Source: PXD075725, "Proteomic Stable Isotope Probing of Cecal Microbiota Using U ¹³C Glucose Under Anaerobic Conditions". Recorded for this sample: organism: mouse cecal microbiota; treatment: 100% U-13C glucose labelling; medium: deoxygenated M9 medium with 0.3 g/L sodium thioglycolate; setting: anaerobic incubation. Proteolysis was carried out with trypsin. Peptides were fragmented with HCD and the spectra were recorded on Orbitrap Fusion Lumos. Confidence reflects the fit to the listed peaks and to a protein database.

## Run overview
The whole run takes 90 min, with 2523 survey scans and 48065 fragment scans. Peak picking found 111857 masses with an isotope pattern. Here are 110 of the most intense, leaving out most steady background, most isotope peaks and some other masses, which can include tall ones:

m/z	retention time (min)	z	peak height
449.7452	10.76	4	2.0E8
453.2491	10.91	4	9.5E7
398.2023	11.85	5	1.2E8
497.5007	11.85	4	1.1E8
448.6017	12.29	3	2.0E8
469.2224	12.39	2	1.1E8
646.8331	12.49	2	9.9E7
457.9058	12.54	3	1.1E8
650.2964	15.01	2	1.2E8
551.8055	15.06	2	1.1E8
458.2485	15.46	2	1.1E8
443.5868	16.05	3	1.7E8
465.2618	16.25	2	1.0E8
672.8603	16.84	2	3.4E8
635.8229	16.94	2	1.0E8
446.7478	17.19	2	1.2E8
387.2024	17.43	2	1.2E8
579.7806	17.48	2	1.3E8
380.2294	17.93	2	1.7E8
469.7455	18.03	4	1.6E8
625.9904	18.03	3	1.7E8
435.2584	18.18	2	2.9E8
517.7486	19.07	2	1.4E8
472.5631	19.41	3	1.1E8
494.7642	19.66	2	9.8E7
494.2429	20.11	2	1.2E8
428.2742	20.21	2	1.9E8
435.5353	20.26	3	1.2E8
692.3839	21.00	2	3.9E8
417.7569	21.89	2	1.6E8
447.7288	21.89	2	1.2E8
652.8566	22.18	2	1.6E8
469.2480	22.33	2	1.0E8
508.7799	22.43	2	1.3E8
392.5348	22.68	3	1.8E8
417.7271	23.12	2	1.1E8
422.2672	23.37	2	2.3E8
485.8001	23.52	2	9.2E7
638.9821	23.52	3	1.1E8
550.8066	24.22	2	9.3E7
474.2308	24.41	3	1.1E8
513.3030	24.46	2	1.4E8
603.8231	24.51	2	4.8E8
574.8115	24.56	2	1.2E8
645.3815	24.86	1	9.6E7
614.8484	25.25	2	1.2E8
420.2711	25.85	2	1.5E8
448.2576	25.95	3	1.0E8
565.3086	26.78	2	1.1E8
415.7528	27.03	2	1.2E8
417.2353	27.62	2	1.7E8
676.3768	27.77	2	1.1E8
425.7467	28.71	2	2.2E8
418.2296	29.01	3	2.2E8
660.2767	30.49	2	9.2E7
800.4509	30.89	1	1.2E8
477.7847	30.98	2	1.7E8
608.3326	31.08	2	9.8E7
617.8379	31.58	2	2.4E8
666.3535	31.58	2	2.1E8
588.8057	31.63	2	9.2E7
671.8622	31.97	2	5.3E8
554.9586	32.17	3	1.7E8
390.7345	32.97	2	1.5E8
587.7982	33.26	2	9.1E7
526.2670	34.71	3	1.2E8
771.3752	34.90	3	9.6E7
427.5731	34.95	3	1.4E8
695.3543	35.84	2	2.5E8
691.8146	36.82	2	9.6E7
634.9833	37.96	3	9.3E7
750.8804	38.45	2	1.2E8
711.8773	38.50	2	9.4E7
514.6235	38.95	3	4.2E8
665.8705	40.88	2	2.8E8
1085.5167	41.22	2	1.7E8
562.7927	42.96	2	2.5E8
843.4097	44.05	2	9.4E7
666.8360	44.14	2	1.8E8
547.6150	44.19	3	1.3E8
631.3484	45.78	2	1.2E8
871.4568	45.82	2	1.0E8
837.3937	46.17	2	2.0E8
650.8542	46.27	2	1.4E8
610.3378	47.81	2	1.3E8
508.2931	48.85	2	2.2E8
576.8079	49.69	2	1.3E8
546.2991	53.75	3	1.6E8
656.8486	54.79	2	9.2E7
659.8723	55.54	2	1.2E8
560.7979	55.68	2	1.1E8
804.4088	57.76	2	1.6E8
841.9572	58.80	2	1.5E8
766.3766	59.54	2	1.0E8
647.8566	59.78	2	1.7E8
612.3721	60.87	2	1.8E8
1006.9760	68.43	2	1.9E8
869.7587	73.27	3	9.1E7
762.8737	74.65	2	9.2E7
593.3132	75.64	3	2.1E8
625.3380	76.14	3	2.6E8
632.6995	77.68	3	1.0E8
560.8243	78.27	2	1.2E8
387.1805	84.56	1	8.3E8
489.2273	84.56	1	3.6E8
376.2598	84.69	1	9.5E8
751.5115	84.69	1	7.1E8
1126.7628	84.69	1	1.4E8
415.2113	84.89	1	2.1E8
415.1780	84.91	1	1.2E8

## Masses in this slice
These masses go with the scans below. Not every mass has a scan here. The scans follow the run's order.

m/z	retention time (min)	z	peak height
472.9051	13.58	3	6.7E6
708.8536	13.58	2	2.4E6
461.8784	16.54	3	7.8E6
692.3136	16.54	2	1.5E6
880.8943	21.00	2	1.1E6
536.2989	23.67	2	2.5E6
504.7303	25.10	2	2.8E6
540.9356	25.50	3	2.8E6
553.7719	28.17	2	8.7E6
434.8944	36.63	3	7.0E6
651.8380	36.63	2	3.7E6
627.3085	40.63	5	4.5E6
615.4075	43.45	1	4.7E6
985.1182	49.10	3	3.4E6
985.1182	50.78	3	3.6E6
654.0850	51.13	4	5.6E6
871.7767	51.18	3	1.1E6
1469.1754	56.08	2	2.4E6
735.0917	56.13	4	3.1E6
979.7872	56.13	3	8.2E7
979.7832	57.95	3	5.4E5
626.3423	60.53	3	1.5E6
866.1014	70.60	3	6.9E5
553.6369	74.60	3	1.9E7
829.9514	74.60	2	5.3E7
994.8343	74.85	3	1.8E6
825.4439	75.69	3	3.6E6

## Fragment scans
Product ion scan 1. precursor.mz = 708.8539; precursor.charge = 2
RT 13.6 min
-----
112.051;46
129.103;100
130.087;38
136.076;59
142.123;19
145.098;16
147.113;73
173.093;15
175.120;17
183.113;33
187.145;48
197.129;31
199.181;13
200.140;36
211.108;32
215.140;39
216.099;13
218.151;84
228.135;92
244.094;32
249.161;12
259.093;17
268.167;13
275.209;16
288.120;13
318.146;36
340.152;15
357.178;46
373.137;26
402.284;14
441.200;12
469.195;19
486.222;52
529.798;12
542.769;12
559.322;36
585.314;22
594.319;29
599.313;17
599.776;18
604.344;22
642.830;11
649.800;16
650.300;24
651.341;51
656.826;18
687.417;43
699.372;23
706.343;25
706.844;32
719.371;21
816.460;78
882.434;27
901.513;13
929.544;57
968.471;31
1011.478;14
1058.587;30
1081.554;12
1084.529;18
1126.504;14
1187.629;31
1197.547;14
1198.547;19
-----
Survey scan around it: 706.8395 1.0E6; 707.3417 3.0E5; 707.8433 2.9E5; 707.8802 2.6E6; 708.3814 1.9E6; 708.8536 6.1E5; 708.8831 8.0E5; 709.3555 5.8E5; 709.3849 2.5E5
Marked peaks:
147.113  y_1
275.209  y_2
968.471  y_8
1081.554  y_9
173.093  b_2
129.103  y_1-H2O
130.087  y_1-NH3
318.146  b_3-H2O
145.098  a_2
136.076  immonium Y
Rank 1: ATYLTQEGYDKK, 0.90

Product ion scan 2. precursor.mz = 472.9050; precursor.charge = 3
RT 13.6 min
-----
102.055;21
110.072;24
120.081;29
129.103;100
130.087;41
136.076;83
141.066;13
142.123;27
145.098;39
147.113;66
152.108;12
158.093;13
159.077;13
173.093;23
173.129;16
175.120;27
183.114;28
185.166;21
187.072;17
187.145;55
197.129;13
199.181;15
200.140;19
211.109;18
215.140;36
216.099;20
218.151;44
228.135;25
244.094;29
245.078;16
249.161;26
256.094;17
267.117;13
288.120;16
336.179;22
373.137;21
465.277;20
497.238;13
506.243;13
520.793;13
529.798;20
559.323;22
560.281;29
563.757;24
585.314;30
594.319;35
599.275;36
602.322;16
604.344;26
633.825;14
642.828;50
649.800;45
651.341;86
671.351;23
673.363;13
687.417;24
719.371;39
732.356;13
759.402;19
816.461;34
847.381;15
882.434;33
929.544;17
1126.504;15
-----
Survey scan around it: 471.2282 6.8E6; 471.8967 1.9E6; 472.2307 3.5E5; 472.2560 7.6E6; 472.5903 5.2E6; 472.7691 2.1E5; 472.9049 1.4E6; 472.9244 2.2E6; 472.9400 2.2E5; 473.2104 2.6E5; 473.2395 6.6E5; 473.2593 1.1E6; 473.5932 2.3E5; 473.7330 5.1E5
Marked peaks:
147.113  y_1
173.093  b_2
129.103  y_1-H2O
130.087  y_1-NH3
847.381  b_8-NH3
145.098  a_2
102.055  immonium E
136.076  immonium Y
Rank 1: ATYLTQEGYDKK, 0.50; or DQDAAKAQELEAK, 0.10; or another sequence or form, 0.40
More than one sequence is compatible with the scan.

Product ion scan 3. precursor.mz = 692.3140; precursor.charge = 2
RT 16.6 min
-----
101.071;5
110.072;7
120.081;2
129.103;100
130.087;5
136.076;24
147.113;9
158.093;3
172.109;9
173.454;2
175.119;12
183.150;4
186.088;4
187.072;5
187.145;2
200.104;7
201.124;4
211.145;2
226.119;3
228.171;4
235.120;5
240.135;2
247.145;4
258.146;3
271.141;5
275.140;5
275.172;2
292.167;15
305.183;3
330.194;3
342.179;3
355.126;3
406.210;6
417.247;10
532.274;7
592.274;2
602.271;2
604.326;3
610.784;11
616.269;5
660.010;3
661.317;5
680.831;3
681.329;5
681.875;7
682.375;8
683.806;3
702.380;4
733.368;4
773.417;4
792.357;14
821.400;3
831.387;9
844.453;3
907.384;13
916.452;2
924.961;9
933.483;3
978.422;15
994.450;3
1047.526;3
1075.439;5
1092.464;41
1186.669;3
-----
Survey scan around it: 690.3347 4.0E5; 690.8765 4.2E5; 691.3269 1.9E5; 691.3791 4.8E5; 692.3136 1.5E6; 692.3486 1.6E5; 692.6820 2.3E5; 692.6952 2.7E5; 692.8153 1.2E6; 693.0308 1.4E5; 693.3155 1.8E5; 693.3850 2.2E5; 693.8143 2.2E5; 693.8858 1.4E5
Marked peaks:
175.119  y_1
417.247  y_3
532.274  y_4
661.317  y_5
792.357  y_6
907.384  y_7
978.422  y_8
1092.464  y_9
610.784  y_10^2+
292.167  b_2
406.210  b_3
592.274  b_5
158.093  y_1-NH3
1075.439  y_9-NH3
602.271  y_10-NH3^2+
275.140  b_2-NH3
683.806  prec-NH3^2+
186.088  int(NA)
187.072  int(AD)
136.076  immonium Y
Rank 1: YKNADMEDLER, 0.99

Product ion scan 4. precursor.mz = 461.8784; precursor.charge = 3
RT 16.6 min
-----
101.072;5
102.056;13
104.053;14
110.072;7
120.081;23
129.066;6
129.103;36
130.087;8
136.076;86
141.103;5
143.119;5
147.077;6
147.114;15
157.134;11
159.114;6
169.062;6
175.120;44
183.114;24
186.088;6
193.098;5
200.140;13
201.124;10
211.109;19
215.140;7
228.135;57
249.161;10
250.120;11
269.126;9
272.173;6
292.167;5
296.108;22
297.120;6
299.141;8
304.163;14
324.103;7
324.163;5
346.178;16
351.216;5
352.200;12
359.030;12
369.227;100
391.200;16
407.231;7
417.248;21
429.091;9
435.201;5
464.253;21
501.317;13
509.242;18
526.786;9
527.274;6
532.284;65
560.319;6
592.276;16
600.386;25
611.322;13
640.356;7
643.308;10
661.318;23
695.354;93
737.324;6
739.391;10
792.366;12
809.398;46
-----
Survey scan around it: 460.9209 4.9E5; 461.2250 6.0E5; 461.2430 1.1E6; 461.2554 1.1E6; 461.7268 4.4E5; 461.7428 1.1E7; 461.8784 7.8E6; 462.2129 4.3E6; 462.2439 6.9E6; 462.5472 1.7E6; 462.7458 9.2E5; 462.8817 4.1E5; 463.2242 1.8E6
The same neutral mass as scan 3, at another charge and at about the same time. Shared peaks include that scan's b_2, b_5, y_1, y_3, y_5 and y_6.
Marked peaks:
175.120  y_1
304.163  y_2
417.248  y_3
661.318  y_5
792.366  y_6
292.167  b_2
592.276  b_5
643.308  y_5-H2O
102.056  immonium E
104.053  immonium M
136.076  immonium Y
Rank 1: YKNADMEDLER, 0.99

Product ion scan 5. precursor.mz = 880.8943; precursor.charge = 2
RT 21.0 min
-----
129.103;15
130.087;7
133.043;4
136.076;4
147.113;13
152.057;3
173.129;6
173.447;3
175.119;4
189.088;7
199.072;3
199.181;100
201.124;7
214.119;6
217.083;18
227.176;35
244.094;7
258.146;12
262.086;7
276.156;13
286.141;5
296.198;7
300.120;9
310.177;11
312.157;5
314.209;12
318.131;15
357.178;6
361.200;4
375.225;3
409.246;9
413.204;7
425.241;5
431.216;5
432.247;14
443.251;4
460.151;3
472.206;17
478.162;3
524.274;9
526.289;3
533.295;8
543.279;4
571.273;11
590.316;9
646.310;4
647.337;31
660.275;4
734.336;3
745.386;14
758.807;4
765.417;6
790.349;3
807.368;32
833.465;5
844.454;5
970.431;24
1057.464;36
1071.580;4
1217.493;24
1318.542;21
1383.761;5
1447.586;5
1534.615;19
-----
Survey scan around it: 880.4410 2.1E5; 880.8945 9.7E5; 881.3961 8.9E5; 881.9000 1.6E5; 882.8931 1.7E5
Marked peaks:
147.113  y_1
276.156  y_2
375.225  y_3
432.247  y_4
533.295  y_5
590.316  y_6
647.337  y_7
807.368  y_8
970.431  y_9
1057.464  y_10
1217.493  y_11
1318.542  y_12
1447.586  y_13
1534.615  y_14
227.176  b_2
314.209  b_3
443.251  b_4
129.103  y_1-H2O
130.087  y_1-NH3
258.146  y_2-H2O
790.349  y_8-NH3
758.807  y_14-H2O^2+
296.198  b_3-H2O
425.241  b_4-H2O
526.289  b_5-H2O
199.181  a_2
173.129  int(IS-CO)
189.088  int(SE-CO)
199.072  int(SE-H2O)
201.124  int(IS)
217.083  int(SE)
262.086  int(TC[Carbamidomethyl])
286.141  int(GVE)
300.120  int(SET-H2O)
318.131  int(SET)
431.216  int(ISET)
478.162  int(SETC[Carbamidomethyl])
133.043  immonium C(cam)
136.076  immonium Y
Rank 1: IISETC[Carbamidomethyl]SYC[Carbamidomethyl]GGTGVEK, 0.99

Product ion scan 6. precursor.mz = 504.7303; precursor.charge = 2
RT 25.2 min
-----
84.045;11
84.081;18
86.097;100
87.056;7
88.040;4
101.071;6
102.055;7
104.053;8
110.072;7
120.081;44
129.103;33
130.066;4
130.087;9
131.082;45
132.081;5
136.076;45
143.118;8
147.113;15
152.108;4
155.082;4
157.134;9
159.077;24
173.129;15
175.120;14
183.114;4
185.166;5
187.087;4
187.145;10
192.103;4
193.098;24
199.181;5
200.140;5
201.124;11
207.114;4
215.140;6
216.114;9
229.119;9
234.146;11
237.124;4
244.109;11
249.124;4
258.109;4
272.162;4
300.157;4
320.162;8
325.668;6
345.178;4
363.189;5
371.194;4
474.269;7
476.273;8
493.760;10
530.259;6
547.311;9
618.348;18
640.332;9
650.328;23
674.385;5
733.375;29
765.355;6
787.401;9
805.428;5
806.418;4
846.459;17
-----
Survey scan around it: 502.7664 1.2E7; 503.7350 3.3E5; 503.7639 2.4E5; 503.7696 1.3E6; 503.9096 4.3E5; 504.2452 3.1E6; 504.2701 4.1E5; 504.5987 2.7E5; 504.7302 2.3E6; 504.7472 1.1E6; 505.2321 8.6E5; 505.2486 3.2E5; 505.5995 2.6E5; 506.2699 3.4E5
Marked peaks:
175.120  y_1
650.328  y_6
325.668  y_6^2+
765.355  y_7
244.109  b_2
216.114  a_2
88.040  immonium D
136.076  immonium Y
Rank 1: GWDPSAYGR, 0.30; or WGDSMREK, 0.05; or another sequence or form, 0.65
More than one sequence is compatible with the scan.

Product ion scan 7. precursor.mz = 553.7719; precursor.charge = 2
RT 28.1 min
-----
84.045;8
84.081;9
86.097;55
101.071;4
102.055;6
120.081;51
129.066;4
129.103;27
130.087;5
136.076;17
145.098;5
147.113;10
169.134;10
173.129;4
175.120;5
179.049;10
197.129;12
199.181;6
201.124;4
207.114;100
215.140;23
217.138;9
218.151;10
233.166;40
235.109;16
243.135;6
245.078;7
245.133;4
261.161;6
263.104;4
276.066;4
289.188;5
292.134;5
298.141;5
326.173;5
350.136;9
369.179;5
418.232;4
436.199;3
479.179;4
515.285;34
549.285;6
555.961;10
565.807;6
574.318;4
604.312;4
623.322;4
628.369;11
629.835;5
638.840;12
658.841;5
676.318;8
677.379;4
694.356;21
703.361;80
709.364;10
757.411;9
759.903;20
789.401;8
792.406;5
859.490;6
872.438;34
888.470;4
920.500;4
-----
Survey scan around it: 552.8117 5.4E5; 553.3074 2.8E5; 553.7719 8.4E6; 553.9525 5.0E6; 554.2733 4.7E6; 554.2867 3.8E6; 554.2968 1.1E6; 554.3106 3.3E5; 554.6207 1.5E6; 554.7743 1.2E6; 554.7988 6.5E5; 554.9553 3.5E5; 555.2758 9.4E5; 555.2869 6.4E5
Marked peaks:
147.113  y_1
218.151  y_2
289.188  y_3
418.232  y_4
515.285  y_5
628.369  y_6
757.411  y_7
872.438  y_8
235.109  b_2
350.136  b_3
479.179  b_4
129.103  y_1-H2O
130.087  y_1-NH3
201.124  y_2-NH3
207.114  a_2
215.140  int(EL-CO)
243.135  int(EL)
245.078  int(DE)
263.104  int(FD)
298.141  int(PEA)
369.179  int(PEAA)
84.045  immonium E-H2O
84.081  immonium K-NH3
86.097  immonium L/I
102.055  immonium E
120.081  immonium F
Rank 1: SFDELPEAAK, 0.99

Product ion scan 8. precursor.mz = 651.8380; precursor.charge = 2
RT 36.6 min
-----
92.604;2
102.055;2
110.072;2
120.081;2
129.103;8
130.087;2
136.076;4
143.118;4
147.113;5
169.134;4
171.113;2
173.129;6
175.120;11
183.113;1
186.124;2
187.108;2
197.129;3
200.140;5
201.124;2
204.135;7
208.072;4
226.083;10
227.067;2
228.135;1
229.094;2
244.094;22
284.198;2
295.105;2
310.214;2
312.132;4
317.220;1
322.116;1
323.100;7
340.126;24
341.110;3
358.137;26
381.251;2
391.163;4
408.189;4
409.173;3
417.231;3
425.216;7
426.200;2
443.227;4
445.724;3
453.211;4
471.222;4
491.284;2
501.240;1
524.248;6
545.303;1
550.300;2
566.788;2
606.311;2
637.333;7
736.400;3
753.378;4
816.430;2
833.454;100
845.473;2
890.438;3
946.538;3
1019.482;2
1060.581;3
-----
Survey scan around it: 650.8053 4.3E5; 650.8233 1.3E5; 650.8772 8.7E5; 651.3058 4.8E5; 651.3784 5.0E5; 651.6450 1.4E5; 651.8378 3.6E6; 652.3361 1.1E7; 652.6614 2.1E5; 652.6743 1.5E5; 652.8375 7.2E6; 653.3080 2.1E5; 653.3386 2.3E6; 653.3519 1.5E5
Marked peaks:
147.113  y_1
204.135  y_2
317.220  y_3
491.284  y_5
606.311  y_6
753.378  y_7
890.438  y_8
445.724  y_8^2+
1019.482  y_9
566.788  y_10^2+
171.113  b_2
284.198  b_3
550.300  b_5
129.103  y_1-H2O
130.087  y_1-NH3
186.124  y_2-H2O
187.108  y_2-NH3
501.240  y_9-H2O^2+
143.118  a_2
102.055  immonium E
110.072  immonium H
120.081  immonium F
Rank 1: GLIEHFDSSIGK, 0.90

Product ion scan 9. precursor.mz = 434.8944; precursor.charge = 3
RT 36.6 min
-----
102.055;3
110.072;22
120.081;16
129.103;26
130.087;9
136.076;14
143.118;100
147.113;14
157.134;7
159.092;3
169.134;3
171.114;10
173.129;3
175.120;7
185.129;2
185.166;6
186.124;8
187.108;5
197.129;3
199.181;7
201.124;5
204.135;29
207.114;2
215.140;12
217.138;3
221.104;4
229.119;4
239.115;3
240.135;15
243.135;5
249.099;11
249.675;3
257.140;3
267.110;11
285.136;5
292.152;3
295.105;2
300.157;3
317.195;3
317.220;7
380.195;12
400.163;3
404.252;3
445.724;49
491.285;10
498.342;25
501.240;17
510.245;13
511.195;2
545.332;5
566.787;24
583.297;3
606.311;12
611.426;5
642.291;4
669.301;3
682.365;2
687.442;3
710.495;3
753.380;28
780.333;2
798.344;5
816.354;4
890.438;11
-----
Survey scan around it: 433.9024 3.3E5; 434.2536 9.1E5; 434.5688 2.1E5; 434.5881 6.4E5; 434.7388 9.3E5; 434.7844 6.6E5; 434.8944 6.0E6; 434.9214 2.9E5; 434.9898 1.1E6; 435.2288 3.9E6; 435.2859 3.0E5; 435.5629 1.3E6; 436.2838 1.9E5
The same neutral mass as scan 8, in a different charge state and at about the same time. Recurring here: that scan's y_2, y_3, y_5, y_6, y_7, y_8, y_8^2+ and y_10^2+.
Marked peaks:
147.113  y_1
204.135  y_2
317.220  y_3
404.252  y_4
491.285  y_5
606.311  y_6
753.380  y_7
890.438  y_8
445.724  y_8^2+
510.245  y_9^2+
566.787  y_10^2+
171.114  b_2
129.103  y_1-H2O
130.087  y_1-NH3
186.124  y_2-H2O
187.108  y_2-NH3
501.240  y_9-H2O^2+
143.118  a_2
173.129  int(SI-CO)
201.124  int(SI)
215.140  int(IE-CO)
239.115  int(EH-CO)
243.135  int(IE)
249.099  int(EH-H2O)
257.140  int(HF-CO)
267.110  int(EH)
285.136  int(HF)
380.195  int(IEH)
400.163  int(HFD)
102.055  immonium E
110.072  immonium H
120.081  immonium F
Rank 1: GLIEHFDSSIGK, 0.99

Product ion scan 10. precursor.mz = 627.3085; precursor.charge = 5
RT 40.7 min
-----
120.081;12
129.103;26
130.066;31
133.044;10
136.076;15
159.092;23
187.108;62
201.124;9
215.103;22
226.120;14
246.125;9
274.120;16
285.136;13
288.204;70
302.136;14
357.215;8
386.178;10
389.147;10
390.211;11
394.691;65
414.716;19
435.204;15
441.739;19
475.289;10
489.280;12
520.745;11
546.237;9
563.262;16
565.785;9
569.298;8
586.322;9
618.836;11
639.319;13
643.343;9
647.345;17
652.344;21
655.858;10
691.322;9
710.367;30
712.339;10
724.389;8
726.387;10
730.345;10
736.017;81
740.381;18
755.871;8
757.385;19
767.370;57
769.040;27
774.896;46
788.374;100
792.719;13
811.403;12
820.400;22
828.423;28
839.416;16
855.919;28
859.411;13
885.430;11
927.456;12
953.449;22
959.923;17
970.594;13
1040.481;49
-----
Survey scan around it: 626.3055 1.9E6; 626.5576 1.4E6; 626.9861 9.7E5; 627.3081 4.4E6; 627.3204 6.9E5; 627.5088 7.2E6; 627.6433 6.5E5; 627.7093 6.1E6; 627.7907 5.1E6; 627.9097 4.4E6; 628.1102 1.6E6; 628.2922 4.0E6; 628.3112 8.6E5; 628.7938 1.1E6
Marked peaks: -
Rank 1: none found
A peptide near this m/z would explain some peaks: DVSWDYVNTR (2+, m/z 627.79): b_2 215.103, b_3 302.136, y_3 390.211, y_4 489.280, y_5 652.344, y_6 767.370, y_7 953.449, y_8 1040.481

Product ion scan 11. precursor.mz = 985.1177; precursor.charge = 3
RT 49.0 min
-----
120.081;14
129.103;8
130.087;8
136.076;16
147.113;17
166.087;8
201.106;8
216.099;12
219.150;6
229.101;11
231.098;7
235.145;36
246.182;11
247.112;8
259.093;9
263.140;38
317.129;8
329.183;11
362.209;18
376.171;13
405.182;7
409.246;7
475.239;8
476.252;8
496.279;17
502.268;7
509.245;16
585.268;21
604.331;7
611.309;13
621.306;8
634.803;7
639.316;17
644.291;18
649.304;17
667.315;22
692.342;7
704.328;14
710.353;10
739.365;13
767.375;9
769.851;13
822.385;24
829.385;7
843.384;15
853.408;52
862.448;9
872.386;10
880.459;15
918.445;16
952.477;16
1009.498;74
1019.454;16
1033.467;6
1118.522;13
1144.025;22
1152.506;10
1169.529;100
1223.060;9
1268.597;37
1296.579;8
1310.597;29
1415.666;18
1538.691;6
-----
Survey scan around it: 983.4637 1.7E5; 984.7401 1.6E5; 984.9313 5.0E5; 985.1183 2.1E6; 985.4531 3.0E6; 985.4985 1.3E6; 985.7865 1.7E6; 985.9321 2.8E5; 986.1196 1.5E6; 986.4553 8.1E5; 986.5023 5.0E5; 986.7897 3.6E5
Marked peaks:
147.113  y_1
246.182  y_2
409.246  y_3
496.279  y_4
611.309  y_5
739.365  y_6
853.408  y_7
952.477  y_8
1009.498  y_9
1169.529  y_10
585.268  y_10^2+
1268.597  y_11
634.803  y_11^2+
1415.666  y_12
822.385  y_14^2+
1144.025  y_20^2+
1223.060  y_22^2+
1296.579  y_23^2+
263.140  b_2
362.209  b_3
509.245  b_4
667.315  b_6
1310.597  b_12
704.328  b_13^2+
1538.691  b_14
769.851  b_14^2+
843.384  b_15^2+
129.103  y_1-H2O
130.087  y_1-NH3
1152.506  y_10-NH3
649.304  b_6-H2O
235.145  a_2
639.316  a_6
201.106  int(PM-CO)
229.101  int(PM)
247.112  int(VM[Oxidation])
317.129  int(VC[Carbamidomethyl]G)
376.171  int(PMF)
405.182  int(VM[Oxidation]SA)
475.239  int(PMFV)
644.291  int(PSKDDT)
120.081  immonium F
136.076  immonium Y
Rank 1: YVVM[Oxidation]SAPSKDDTPMFVC[Carbamidomethyl]GVNQDSYVK, 0.99

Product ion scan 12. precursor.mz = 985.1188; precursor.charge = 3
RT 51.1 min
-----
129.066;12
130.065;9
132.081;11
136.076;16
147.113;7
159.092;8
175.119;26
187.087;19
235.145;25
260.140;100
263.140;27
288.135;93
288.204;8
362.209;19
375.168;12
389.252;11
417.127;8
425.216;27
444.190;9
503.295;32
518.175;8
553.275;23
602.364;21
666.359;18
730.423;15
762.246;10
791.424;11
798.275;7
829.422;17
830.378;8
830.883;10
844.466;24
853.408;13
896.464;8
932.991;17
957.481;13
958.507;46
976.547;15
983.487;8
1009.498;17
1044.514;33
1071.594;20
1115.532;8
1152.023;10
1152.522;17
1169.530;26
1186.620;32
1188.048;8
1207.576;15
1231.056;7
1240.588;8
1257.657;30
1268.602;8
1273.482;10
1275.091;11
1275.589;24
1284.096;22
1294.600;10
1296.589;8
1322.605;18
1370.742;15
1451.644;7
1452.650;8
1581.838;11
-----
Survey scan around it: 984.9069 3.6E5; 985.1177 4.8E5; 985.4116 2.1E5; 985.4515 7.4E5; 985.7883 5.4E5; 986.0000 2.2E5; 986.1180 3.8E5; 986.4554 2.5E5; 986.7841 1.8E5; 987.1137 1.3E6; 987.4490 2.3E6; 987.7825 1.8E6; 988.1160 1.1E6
Same precursor as scan 11, but 2 min later. A modification may sit on another residue here, which would move the fragments between the two sites. The peaks in common include scan 11's b_2, b_3, y_1, y_7, y_9, y_10, y_11 and y_23^2+.
Marked peaks:
147.113  y_1
853.408  y_7
1009.498  y_9
1169.530  y_10
1268.602  y_11
830.378  y_14^2+
1152.023  y_20^2+
1231.056  y_22^2+
1296.589  y_23^2+
263.140  b_2
362.209  b_3
1294.600  b_12
235.145  a_2
136.076  immonium Y
830.883  y_14^2+ M+1
1152.522  y_20^2+ M+1
Rank 1: YVVMSAPSKDDTPM[Oxidation]FVC[Carbamidomethyl]GVNQDSYVK, 0.90

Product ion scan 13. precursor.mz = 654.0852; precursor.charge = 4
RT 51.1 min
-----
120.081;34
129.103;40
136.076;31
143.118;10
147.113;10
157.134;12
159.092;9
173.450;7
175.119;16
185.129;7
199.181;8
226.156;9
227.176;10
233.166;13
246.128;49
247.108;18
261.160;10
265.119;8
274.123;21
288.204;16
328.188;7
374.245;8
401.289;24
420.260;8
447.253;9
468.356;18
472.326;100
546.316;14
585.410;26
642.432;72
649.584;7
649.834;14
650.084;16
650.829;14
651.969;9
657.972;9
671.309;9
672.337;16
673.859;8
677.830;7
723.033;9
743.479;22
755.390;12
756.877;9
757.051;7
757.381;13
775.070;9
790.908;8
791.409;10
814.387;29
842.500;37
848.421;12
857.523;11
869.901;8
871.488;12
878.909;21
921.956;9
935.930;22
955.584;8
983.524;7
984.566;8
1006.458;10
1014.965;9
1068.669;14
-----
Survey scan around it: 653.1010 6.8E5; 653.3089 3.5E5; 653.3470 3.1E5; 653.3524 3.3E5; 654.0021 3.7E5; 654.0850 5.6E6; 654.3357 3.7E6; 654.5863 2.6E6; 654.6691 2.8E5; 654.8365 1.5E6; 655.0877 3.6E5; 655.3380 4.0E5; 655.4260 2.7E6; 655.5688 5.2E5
Marked peaks:
175.119  y_1
288.204  y_2
401.289  y_3
472.326  y_4
585.410  y_5
642.432  y_6
743.479  y_7
857.523  y_8
274.123  b_2
983.524  b_8
756.877  b_13^2+
814.387  b_14^2+
878.909  b_15^2+
935.930  b_16^2+
657.972  b_17^3+
1014.965  b_18^2+
420.260  y_8-H2O^2+
869.901  b_15-H2O^2+
1006.458  b_18-NH3^2+
246.128  a_2
649.584  prec-H2O^4+
649.834  prec-NH3^4+
157.134  int(IA-CO)
185.129  int(IA)
199.181  int(II-CO)
226.156  int(PK)
227.176  int(II)
650.084  prec-NH3^4+ M+1
757.381  b_13^2+ M+1
Rank 1: C[Carbamidomethyl]LPKLEELKGDNDDENTGIAIIR, 0.99

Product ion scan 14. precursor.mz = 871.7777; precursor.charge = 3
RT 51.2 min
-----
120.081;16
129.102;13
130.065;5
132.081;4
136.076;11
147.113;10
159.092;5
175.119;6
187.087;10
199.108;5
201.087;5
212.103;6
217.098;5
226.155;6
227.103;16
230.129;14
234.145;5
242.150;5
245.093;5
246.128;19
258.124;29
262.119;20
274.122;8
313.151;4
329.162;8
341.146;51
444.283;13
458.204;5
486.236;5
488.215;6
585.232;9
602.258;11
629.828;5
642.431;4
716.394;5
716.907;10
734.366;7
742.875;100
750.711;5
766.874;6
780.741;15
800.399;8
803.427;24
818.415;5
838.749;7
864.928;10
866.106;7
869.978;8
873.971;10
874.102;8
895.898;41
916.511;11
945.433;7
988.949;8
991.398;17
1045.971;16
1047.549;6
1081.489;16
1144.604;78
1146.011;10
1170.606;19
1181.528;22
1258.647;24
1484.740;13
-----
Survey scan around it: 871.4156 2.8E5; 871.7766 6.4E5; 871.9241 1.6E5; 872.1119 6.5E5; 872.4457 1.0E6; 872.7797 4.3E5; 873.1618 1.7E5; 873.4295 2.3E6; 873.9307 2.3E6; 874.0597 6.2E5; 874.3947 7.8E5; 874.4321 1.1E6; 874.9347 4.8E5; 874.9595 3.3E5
The same neutral mass as scan 13, at another charge and at about the same time. Shared peaks include scan 13's b_2, y_1 and y_6.
Marked peaks:
175.119  y_1
642.431  y_6
1170.606  y_21^2+
780.741  y_21^3+
274.122  b_2
246.128  a_2
866.106  prec-NH3^3+
Rank 1: C[Carbamidomethyl]LPKLEELKGDNDDENTGIAIIR, 0.60; or another sequence or form, 0.40

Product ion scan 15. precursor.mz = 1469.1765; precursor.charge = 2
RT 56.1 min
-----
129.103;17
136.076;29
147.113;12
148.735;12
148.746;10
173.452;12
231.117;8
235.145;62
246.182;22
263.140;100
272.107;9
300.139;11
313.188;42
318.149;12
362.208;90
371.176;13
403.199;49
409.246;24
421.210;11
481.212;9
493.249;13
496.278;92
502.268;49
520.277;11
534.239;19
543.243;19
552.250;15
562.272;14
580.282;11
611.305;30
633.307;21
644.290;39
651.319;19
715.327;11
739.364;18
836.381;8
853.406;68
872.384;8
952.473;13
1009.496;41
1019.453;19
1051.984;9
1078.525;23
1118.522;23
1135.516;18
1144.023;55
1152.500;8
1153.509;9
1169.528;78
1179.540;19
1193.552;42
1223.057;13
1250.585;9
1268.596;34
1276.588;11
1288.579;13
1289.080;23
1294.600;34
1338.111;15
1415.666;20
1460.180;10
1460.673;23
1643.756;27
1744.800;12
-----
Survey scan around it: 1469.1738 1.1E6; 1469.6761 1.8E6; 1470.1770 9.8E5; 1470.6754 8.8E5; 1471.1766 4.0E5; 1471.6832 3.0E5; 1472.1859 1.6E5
Against scan 11, this peptide measures about 15.99 Da lighter. Shared peaks include that scan's y_7, y_8, y_9, y_10, y_11, y_12, y_20^2+ and y_22^2+. Shifted by that mass, divided by the ion's charge: that scan's b_4 to 493.249, b_6 to 651.319, b_12 to 1294.600, y_23^2+ to 1288.579.
Marked peaks:
147.113  y_1
246.182  y_2
409.246  y_3
496.278  y_4
611.305  y_5
739.364  y_6
853.406  y_7
952.473  y_8
1009.496  y_9
1169.528  y_10
1268.596  y_11
1415.666  y_12
1643.756  y_14
1744.800  y_15
1051.984  y_18^2+
1144.023  y_20^2+
1179.540  y_21^2+
1223.057  y_22^2+
1288.579  y_23^2+
1338.111  y_24^2+
263.140  b_2
362.208  b_3
493.249  b_4
580.282  b_5
651.319  b_6
1078.525  b_10
1193.552  b_11
1294.600  b_12
129.103  y_1-H2O
836.381  y_7-NH3
1152.500  y_10-NH3
1250.585  y_11-H2O
1135.516  y_20-NH3^2+
562.272  b_5-H2O
633.307  b_6-H2O
1276.588  b_12-H2O
235.145  a_2
1460.180  prec-H2O^2+
1460.673  prec-NH3^2+
231.117  int(VM)
300.139  int(VMS-H2O)
313.188  int(PSK)
318.149  int(VMS)
543.243  int(PSKDD)
644.290  int(PSKDDT)
136.076  immonium Y
1153.509  y_10-NH3 M+1
1289.080  y_23^2+ M+1
Rank 1: YVVMSAPSKDDTPMFVC[Carbamidomethyl]GVNQDSYVK, 0.99

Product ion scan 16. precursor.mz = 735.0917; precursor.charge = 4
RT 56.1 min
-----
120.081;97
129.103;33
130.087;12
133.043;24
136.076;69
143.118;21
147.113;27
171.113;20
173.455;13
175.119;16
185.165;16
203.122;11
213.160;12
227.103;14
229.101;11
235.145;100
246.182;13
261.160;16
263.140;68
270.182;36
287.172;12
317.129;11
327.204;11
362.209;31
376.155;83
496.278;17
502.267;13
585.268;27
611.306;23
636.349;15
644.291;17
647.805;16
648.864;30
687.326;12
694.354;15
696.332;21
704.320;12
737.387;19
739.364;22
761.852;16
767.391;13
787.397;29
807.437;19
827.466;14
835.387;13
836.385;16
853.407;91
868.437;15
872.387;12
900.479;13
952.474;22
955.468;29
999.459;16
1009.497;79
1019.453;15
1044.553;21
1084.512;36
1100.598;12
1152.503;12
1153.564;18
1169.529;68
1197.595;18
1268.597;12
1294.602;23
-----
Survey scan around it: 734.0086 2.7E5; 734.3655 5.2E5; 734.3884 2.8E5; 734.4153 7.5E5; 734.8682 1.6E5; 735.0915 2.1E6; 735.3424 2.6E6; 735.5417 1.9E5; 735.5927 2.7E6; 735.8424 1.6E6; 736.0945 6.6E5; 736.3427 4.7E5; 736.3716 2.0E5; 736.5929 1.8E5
Same neutral mass as scan 15, in a different charge state and at about the same time. Recurring here: that scan's y_4, y_5, y_6, y_7, y_8, y_9, y_10 and y_11.
Marked peaks:
147.113  y_1
246.182  y_2
496.278  y_4
611.306  y_5
739.364  y_6
853.407  y_7
952.474  y_8
1009.497  y_9
1169.529  y_10
585.268  y_10^2+
1268.597  y_11
263.140  b_2
362.209  b_3
1294.602  b_12
647.805  b_12^2+
696.332  b_13^2+
761.852  b_14^2+
129.103  y_1-H2O
130.087  y_1-NH3
836.385  y_7-NH3
1152.503  y_10-NH3
687.326  b_13-H2O^2+
235.145  a_2
229.101  int(PM)
317.129  int(VC[Carbamidomethyl]G)
644.291  int(PSKDDT)
120.081  immonium F
133.043  immonium C(cam)
136.076  immonium Y
Rank 1: YVVMSAPSKDDTPMFVC[Carbamidomethyl]GVNQDSYVK, 0.99

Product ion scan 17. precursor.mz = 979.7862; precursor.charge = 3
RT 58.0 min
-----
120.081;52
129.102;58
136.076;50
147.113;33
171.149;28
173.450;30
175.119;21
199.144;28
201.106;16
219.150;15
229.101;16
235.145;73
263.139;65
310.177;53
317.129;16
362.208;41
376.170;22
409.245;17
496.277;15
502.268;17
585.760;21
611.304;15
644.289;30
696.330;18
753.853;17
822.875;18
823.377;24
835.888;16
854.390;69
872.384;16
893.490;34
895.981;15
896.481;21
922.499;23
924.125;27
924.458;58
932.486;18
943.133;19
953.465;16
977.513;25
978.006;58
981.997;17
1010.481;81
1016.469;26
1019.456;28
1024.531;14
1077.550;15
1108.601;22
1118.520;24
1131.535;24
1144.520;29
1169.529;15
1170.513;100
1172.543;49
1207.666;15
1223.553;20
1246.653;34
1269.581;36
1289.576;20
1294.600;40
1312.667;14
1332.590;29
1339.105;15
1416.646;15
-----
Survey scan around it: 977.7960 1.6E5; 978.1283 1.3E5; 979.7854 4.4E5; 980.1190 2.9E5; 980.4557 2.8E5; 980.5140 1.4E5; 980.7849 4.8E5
The same neutral mass as scan 16, at another charge, but 2 min later. The peaks in common include that scan's b_2, b_3, b_12, b_13^2+, y_1, y_4, y_5 and y_10.
Marked peaks:
147.113  y_1
409.245  y_3
496.277  y_4
611.304  y_5
1169.529  y_10
263.139  b_2
362.208  b_3
1294.600  b_12
696.330  b_13^2+
129.102  y_1-H2O
235.145  a_2
317.129  int(VC[Carbamidomethyl]G)
376.170  int(PMF)
644.289  int(PSKDDT)
120.081  immonium F
136.076  immonium Y
Rank 1: YVVMSAPSKDDTPMFVC[Carbamidomethyl]GVNQDSYVK, 0.90

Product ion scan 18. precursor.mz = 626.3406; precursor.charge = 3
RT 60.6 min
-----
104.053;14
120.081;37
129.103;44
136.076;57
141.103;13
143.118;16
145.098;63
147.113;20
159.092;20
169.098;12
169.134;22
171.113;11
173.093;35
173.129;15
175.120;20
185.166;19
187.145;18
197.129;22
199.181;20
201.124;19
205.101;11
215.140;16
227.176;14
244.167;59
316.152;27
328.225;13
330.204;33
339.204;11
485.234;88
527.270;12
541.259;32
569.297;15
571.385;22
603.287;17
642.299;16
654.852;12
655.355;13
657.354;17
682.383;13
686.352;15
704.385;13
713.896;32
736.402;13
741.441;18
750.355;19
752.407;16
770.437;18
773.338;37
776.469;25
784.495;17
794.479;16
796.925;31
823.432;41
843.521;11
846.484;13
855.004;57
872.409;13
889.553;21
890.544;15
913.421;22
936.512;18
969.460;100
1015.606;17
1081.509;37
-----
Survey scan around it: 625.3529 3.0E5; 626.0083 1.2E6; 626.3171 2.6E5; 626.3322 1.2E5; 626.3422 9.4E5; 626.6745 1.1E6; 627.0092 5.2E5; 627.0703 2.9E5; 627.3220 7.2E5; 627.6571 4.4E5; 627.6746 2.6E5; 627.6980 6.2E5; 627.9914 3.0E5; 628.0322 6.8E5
Marked peaks:
175.120  y_1
527.270  y_4
642.299  y_5
773.338  y_6
872.409  y_7
969.460  y_8
485.234  y_8^2+
339.204  b_3
794.479  b_7
776.469  b_7-H2O
889.553  b_8-H2O
890.544  b_8-NH3
328.225  int(TLL)
104.053  immonium M
Rank 1: QPLQTLLIPVMDSHQR picked at isotope +1, 0.99

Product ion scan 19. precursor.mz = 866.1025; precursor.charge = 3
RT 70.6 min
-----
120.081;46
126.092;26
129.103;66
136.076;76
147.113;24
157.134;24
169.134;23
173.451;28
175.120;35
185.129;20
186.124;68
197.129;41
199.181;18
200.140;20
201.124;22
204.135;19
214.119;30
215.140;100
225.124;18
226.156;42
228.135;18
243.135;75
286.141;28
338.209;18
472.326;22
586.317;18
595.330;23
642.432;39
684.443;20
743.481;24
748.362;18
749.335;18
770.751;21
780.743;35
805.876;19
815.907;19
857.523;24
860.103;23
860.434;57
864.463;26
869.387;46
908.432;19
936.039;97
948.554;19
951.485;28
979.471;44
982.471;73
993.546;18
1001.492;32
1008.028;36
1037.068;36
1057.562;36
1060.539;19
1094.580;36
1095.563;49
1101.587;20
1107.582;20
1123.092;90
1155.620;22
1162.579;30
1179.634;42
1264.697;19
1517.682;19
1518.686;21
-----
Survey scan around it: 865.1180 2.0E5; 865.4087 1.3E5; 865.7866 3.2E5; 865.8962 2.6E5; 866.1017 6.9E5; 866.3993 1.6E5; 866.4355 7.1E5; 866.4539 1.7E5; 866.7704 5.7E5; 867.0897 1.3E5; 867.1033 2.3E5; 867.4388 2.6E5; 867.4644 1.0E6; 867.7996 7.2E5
Marked peaks:
175.120  y_1
472.326  y_4
642.432  y_6
743.481  y_7
857.523  y_8
1101.587  y_10
815.907  y_15^2+
1001.492  y_18^2+
780.743  y_21^3+
595.330  b_5
748.362  b_13^2+
805.876  b_14^2+
860.103  prec-H2O^3+
860.434  prec-NH3^3+
Rank 1: C[Pyro-carbamidomethyl]LPKLEELKGDNDDENTGIAIIR, 0.35; or another sequence or form, 0.65

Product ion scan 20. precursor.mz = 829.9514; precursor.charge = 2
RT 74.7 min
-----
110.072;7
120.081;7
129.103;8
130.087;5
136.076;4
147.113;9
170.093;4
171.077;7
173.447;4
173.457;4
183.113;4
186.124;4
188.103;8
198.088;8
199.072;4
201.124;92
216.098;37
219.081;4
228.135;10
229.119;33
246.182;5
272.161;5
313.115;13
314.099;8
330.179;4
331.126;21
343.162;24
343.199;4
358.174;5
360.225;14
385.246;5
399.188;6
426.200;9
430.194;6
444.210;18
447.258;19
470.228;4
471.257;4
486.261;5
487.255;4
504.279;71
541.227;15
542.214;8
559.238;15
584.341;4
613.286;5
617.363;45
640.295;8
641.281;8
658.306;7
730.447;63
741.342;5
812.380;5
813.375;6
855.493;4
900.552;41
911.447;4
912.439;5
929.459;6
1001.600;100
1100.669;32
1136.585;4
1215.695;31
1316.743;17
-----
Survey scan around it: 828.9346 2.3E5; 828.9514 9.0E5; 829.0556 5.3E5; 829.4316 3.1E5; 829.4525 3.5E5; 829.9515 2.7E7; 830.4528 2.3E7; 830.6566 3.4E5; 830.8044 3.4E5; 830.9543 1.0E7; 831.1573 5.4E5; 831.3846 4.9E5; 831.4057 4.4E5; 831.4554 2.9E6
Marked peaks:
147.113  y_1
246.182  y_2
360.225  y_3
447.258  y_4
504.279  y_5
617.363  y_6
730.447  y_7
900.552  y_9
1001.600  y_10
1100.669  y_11
1215.695  y_12
1316.743  y_13
229.119  b_2
343.162  b_3
444.210  b_4
559.238  b_5
658.306  b_6
929.459  b_9
129.103  y_1-H2O
130.087  y_1-NH3
343.199  y_3-NH3
487.255  y_5-NH3
426.200  b_4-H2O
541.227  b_5-H2O
542.214  b_5-NH3
640.295  b_6-H2O
641.281  b_6-NH3
741.342  b_7-H2O
812.380  b_8-H2O
911.447  b_9-H2O
912.439  b_9-NH3
201.124  a_2
188.103  int(NT-CO)
198.088  int(NT-H2O)
216.098  int(NT)
228.135  int(LN)
272.161  int(VTA)
313.115  int(NTD-H2O)
331.126  int(NTD)
358.174  int(GSNV)
385.246  int(TAVL)
430.194  int(NTDV)
Rank 1: DLNTDVTAVLLGSNVK, 0.99

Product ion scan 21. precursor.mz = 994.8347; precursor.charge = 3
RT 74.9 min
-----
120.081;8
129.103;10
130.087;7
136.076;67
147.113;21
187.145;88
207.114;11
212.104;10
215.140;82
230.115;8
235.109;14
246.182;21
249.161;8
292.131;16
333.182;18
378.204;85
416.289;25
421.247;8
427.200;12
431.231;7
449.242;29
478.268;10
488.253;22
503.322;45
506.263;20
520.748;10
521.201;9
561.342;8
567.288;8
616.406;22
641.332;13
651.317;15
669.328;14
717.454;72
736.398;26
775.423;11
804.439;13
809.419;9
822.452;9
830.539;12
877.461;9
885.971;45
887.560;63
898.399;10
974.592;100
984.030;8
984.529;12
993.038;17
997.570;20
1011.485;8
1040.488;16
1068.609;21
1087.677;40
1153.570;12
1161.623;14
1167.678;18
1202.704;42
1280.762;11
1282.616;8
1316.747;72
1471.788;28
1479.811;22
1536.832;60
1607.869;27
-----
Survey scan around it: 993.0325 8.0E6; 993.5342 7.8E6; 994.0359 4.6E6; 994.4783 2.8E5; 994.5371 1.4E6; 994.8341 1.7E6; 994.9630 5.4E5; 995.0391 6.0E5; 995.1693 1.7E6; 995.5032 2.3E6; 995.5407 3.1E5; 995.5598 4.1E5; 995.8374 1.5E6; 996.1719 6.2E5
Marked peaks:
147.113  y_1
775.423  y_7
1161.623  y_10
1471.788  y_13
736.398  y_13^2+
567.288  b_6
809.419  b_8
1040.488  b_10
520.748  b_10^2+
1153.570  b_11
1282.616  b_12
129.103  y_1-H2O
130.087  y_1-NH3
Rank 1: SASHIALEC[Carbamidomethyl]ALETQPNVC[Carbamidomethyl]LISEEVLAK, 0.90

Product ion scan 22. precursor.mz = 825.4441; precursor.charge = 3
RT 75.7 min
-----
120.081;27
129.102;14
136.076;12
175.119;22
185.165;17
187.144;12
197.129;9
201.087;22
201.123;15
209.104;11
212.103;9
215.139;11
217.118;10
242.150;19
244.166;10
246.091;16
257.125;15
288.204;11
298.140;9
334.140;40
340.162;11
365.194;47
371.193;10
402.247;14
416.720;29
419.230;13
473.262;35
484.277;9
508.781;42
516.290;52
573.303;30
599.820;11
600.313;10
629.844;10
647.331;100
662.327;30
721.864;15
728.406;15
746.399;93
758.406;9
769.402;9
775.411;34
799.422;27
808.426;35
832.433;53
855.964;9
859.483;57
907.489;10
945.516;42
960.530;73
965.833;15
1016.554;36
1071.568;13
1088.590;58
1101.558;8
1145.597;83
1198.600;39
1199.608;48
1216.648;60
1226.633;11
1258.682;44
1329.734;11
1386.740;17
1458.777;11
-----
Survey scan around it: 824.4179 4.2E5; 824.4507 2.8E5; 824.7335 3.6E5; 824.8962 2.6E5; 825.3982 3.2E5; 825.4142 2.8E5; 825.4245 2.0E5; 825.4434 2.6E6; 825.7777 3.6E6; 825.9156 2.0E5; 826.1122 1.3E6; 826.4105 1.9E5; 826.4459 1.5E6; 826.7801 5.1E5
Marked peaks:
175.119  y_1
288.204  y_2
402.247  y_3
516.290  y_4
647.331  y_5
746.399  y_6
859.483  y_7
960.530  y_8
1088.590  y_9
1216.648  y_10
1329.734  y_11
1458.777  y_12
209.104  b_2
365.194  b_4
662.327  b_7
775.411  b_8
832.433  b_9
416.720  b_9^2+
945.516  b_10
473.262  b_10^2+
1016.554  b_11
508.781  b_11^2+
1145.597  b_12
573.303  b_12^2+
1258.682  b_13
629.844  b_13^2+
1386.740  b_14
808.426  b_16^2+
1071.568  y_9-NH3
599.820  y_10-H2O^2+
600.313  y_10-NH3^2+
799.422  b_16-H2O^2+
855.964  b_17-H2O^2+
187.144  int(TL-CO)
197.129  int(VP)
201.087  int(AE)
215.139  int(TL)
242.150  int(IQ)
246.091  int(MN)
257.125  int(QQ)
298.140  int(PAE)
371.193  int(EIQ)
Rank 1: HAGVPAEIGLAEIQQTLVMNNLR, 0.99

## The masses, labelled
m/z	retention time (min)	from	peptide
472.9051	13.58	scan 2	ATYLTQEGYDKK (only a guess)
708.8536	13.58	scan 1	ATYLTQEGYDKK
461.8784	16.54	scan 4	YKNADMEDLER
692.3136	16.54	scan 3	YKNADMEDLER
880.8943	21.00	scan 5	IISETC[Carbamidomethyl]SYC[Carbamidomethyl]GGTGVEK
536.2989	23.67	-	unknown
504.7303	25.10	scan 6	GWDPSAYGR (only a guess)
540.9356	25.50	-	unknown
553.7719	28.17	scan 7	SFDELPEAAK
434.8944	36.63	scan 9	GLIEHFDSSIGK
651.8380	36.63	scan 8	GLIEHFDSSIGK
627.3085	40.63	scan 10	unknown
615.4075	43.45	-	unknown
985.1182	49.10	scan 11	YVVM[Oxidation]SAPSKDDTPMFVC[Carbamidomethyl]GVNQDSYVK
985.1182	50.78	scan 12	YVVMSAPSKDDTPM[Oxidation]FVC[Carbamidomethyl]GVNQDSYVK
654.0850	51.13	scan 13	C[Carbamidomethyl]LPKLEELKGDNDDENTGIAIIR
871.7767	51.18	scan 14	C[Carbamidomethyl]LPKLEELKGDNDDENTGIAIIR (uncertain)
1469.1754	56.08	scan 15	YVVMSAPSKDDTPMFVC[Carbamidomethyl]GVNQDSYVK
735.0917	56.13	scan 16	YVVMSAPSKDDTPMFVC[Carbamidomethyl]GVNQDSYVK
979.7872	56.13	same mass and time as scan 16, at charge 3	YVVMSAPSKDDTPMFVC[Carbamidomethyl]GVNQDSYVK
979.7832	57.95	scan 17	YVVMSAPSKDDTPMFVC[Carbamidomethyl]GVNQDSYVK
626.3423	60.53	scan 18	QPLQTLLIPVMDSHQR picked at isotope +1
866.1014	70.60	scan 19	C[Pyro-carbamidomethyl]LPKLEELKGDNDDENTGIAIIR (only a guess)
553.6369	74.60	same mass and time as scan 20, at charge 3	DLNTDVTAVLLGSNVK
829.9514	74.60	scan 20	DLNTDVTAVLLGSNVK
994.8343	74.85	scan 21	SASHIALEC[Carbamidomethyl]ALETQPNVC[Carbamidomethyl]LISEEVLAK
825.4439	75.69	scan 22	HAGVPAEIGLAEIQQTLVMNNLR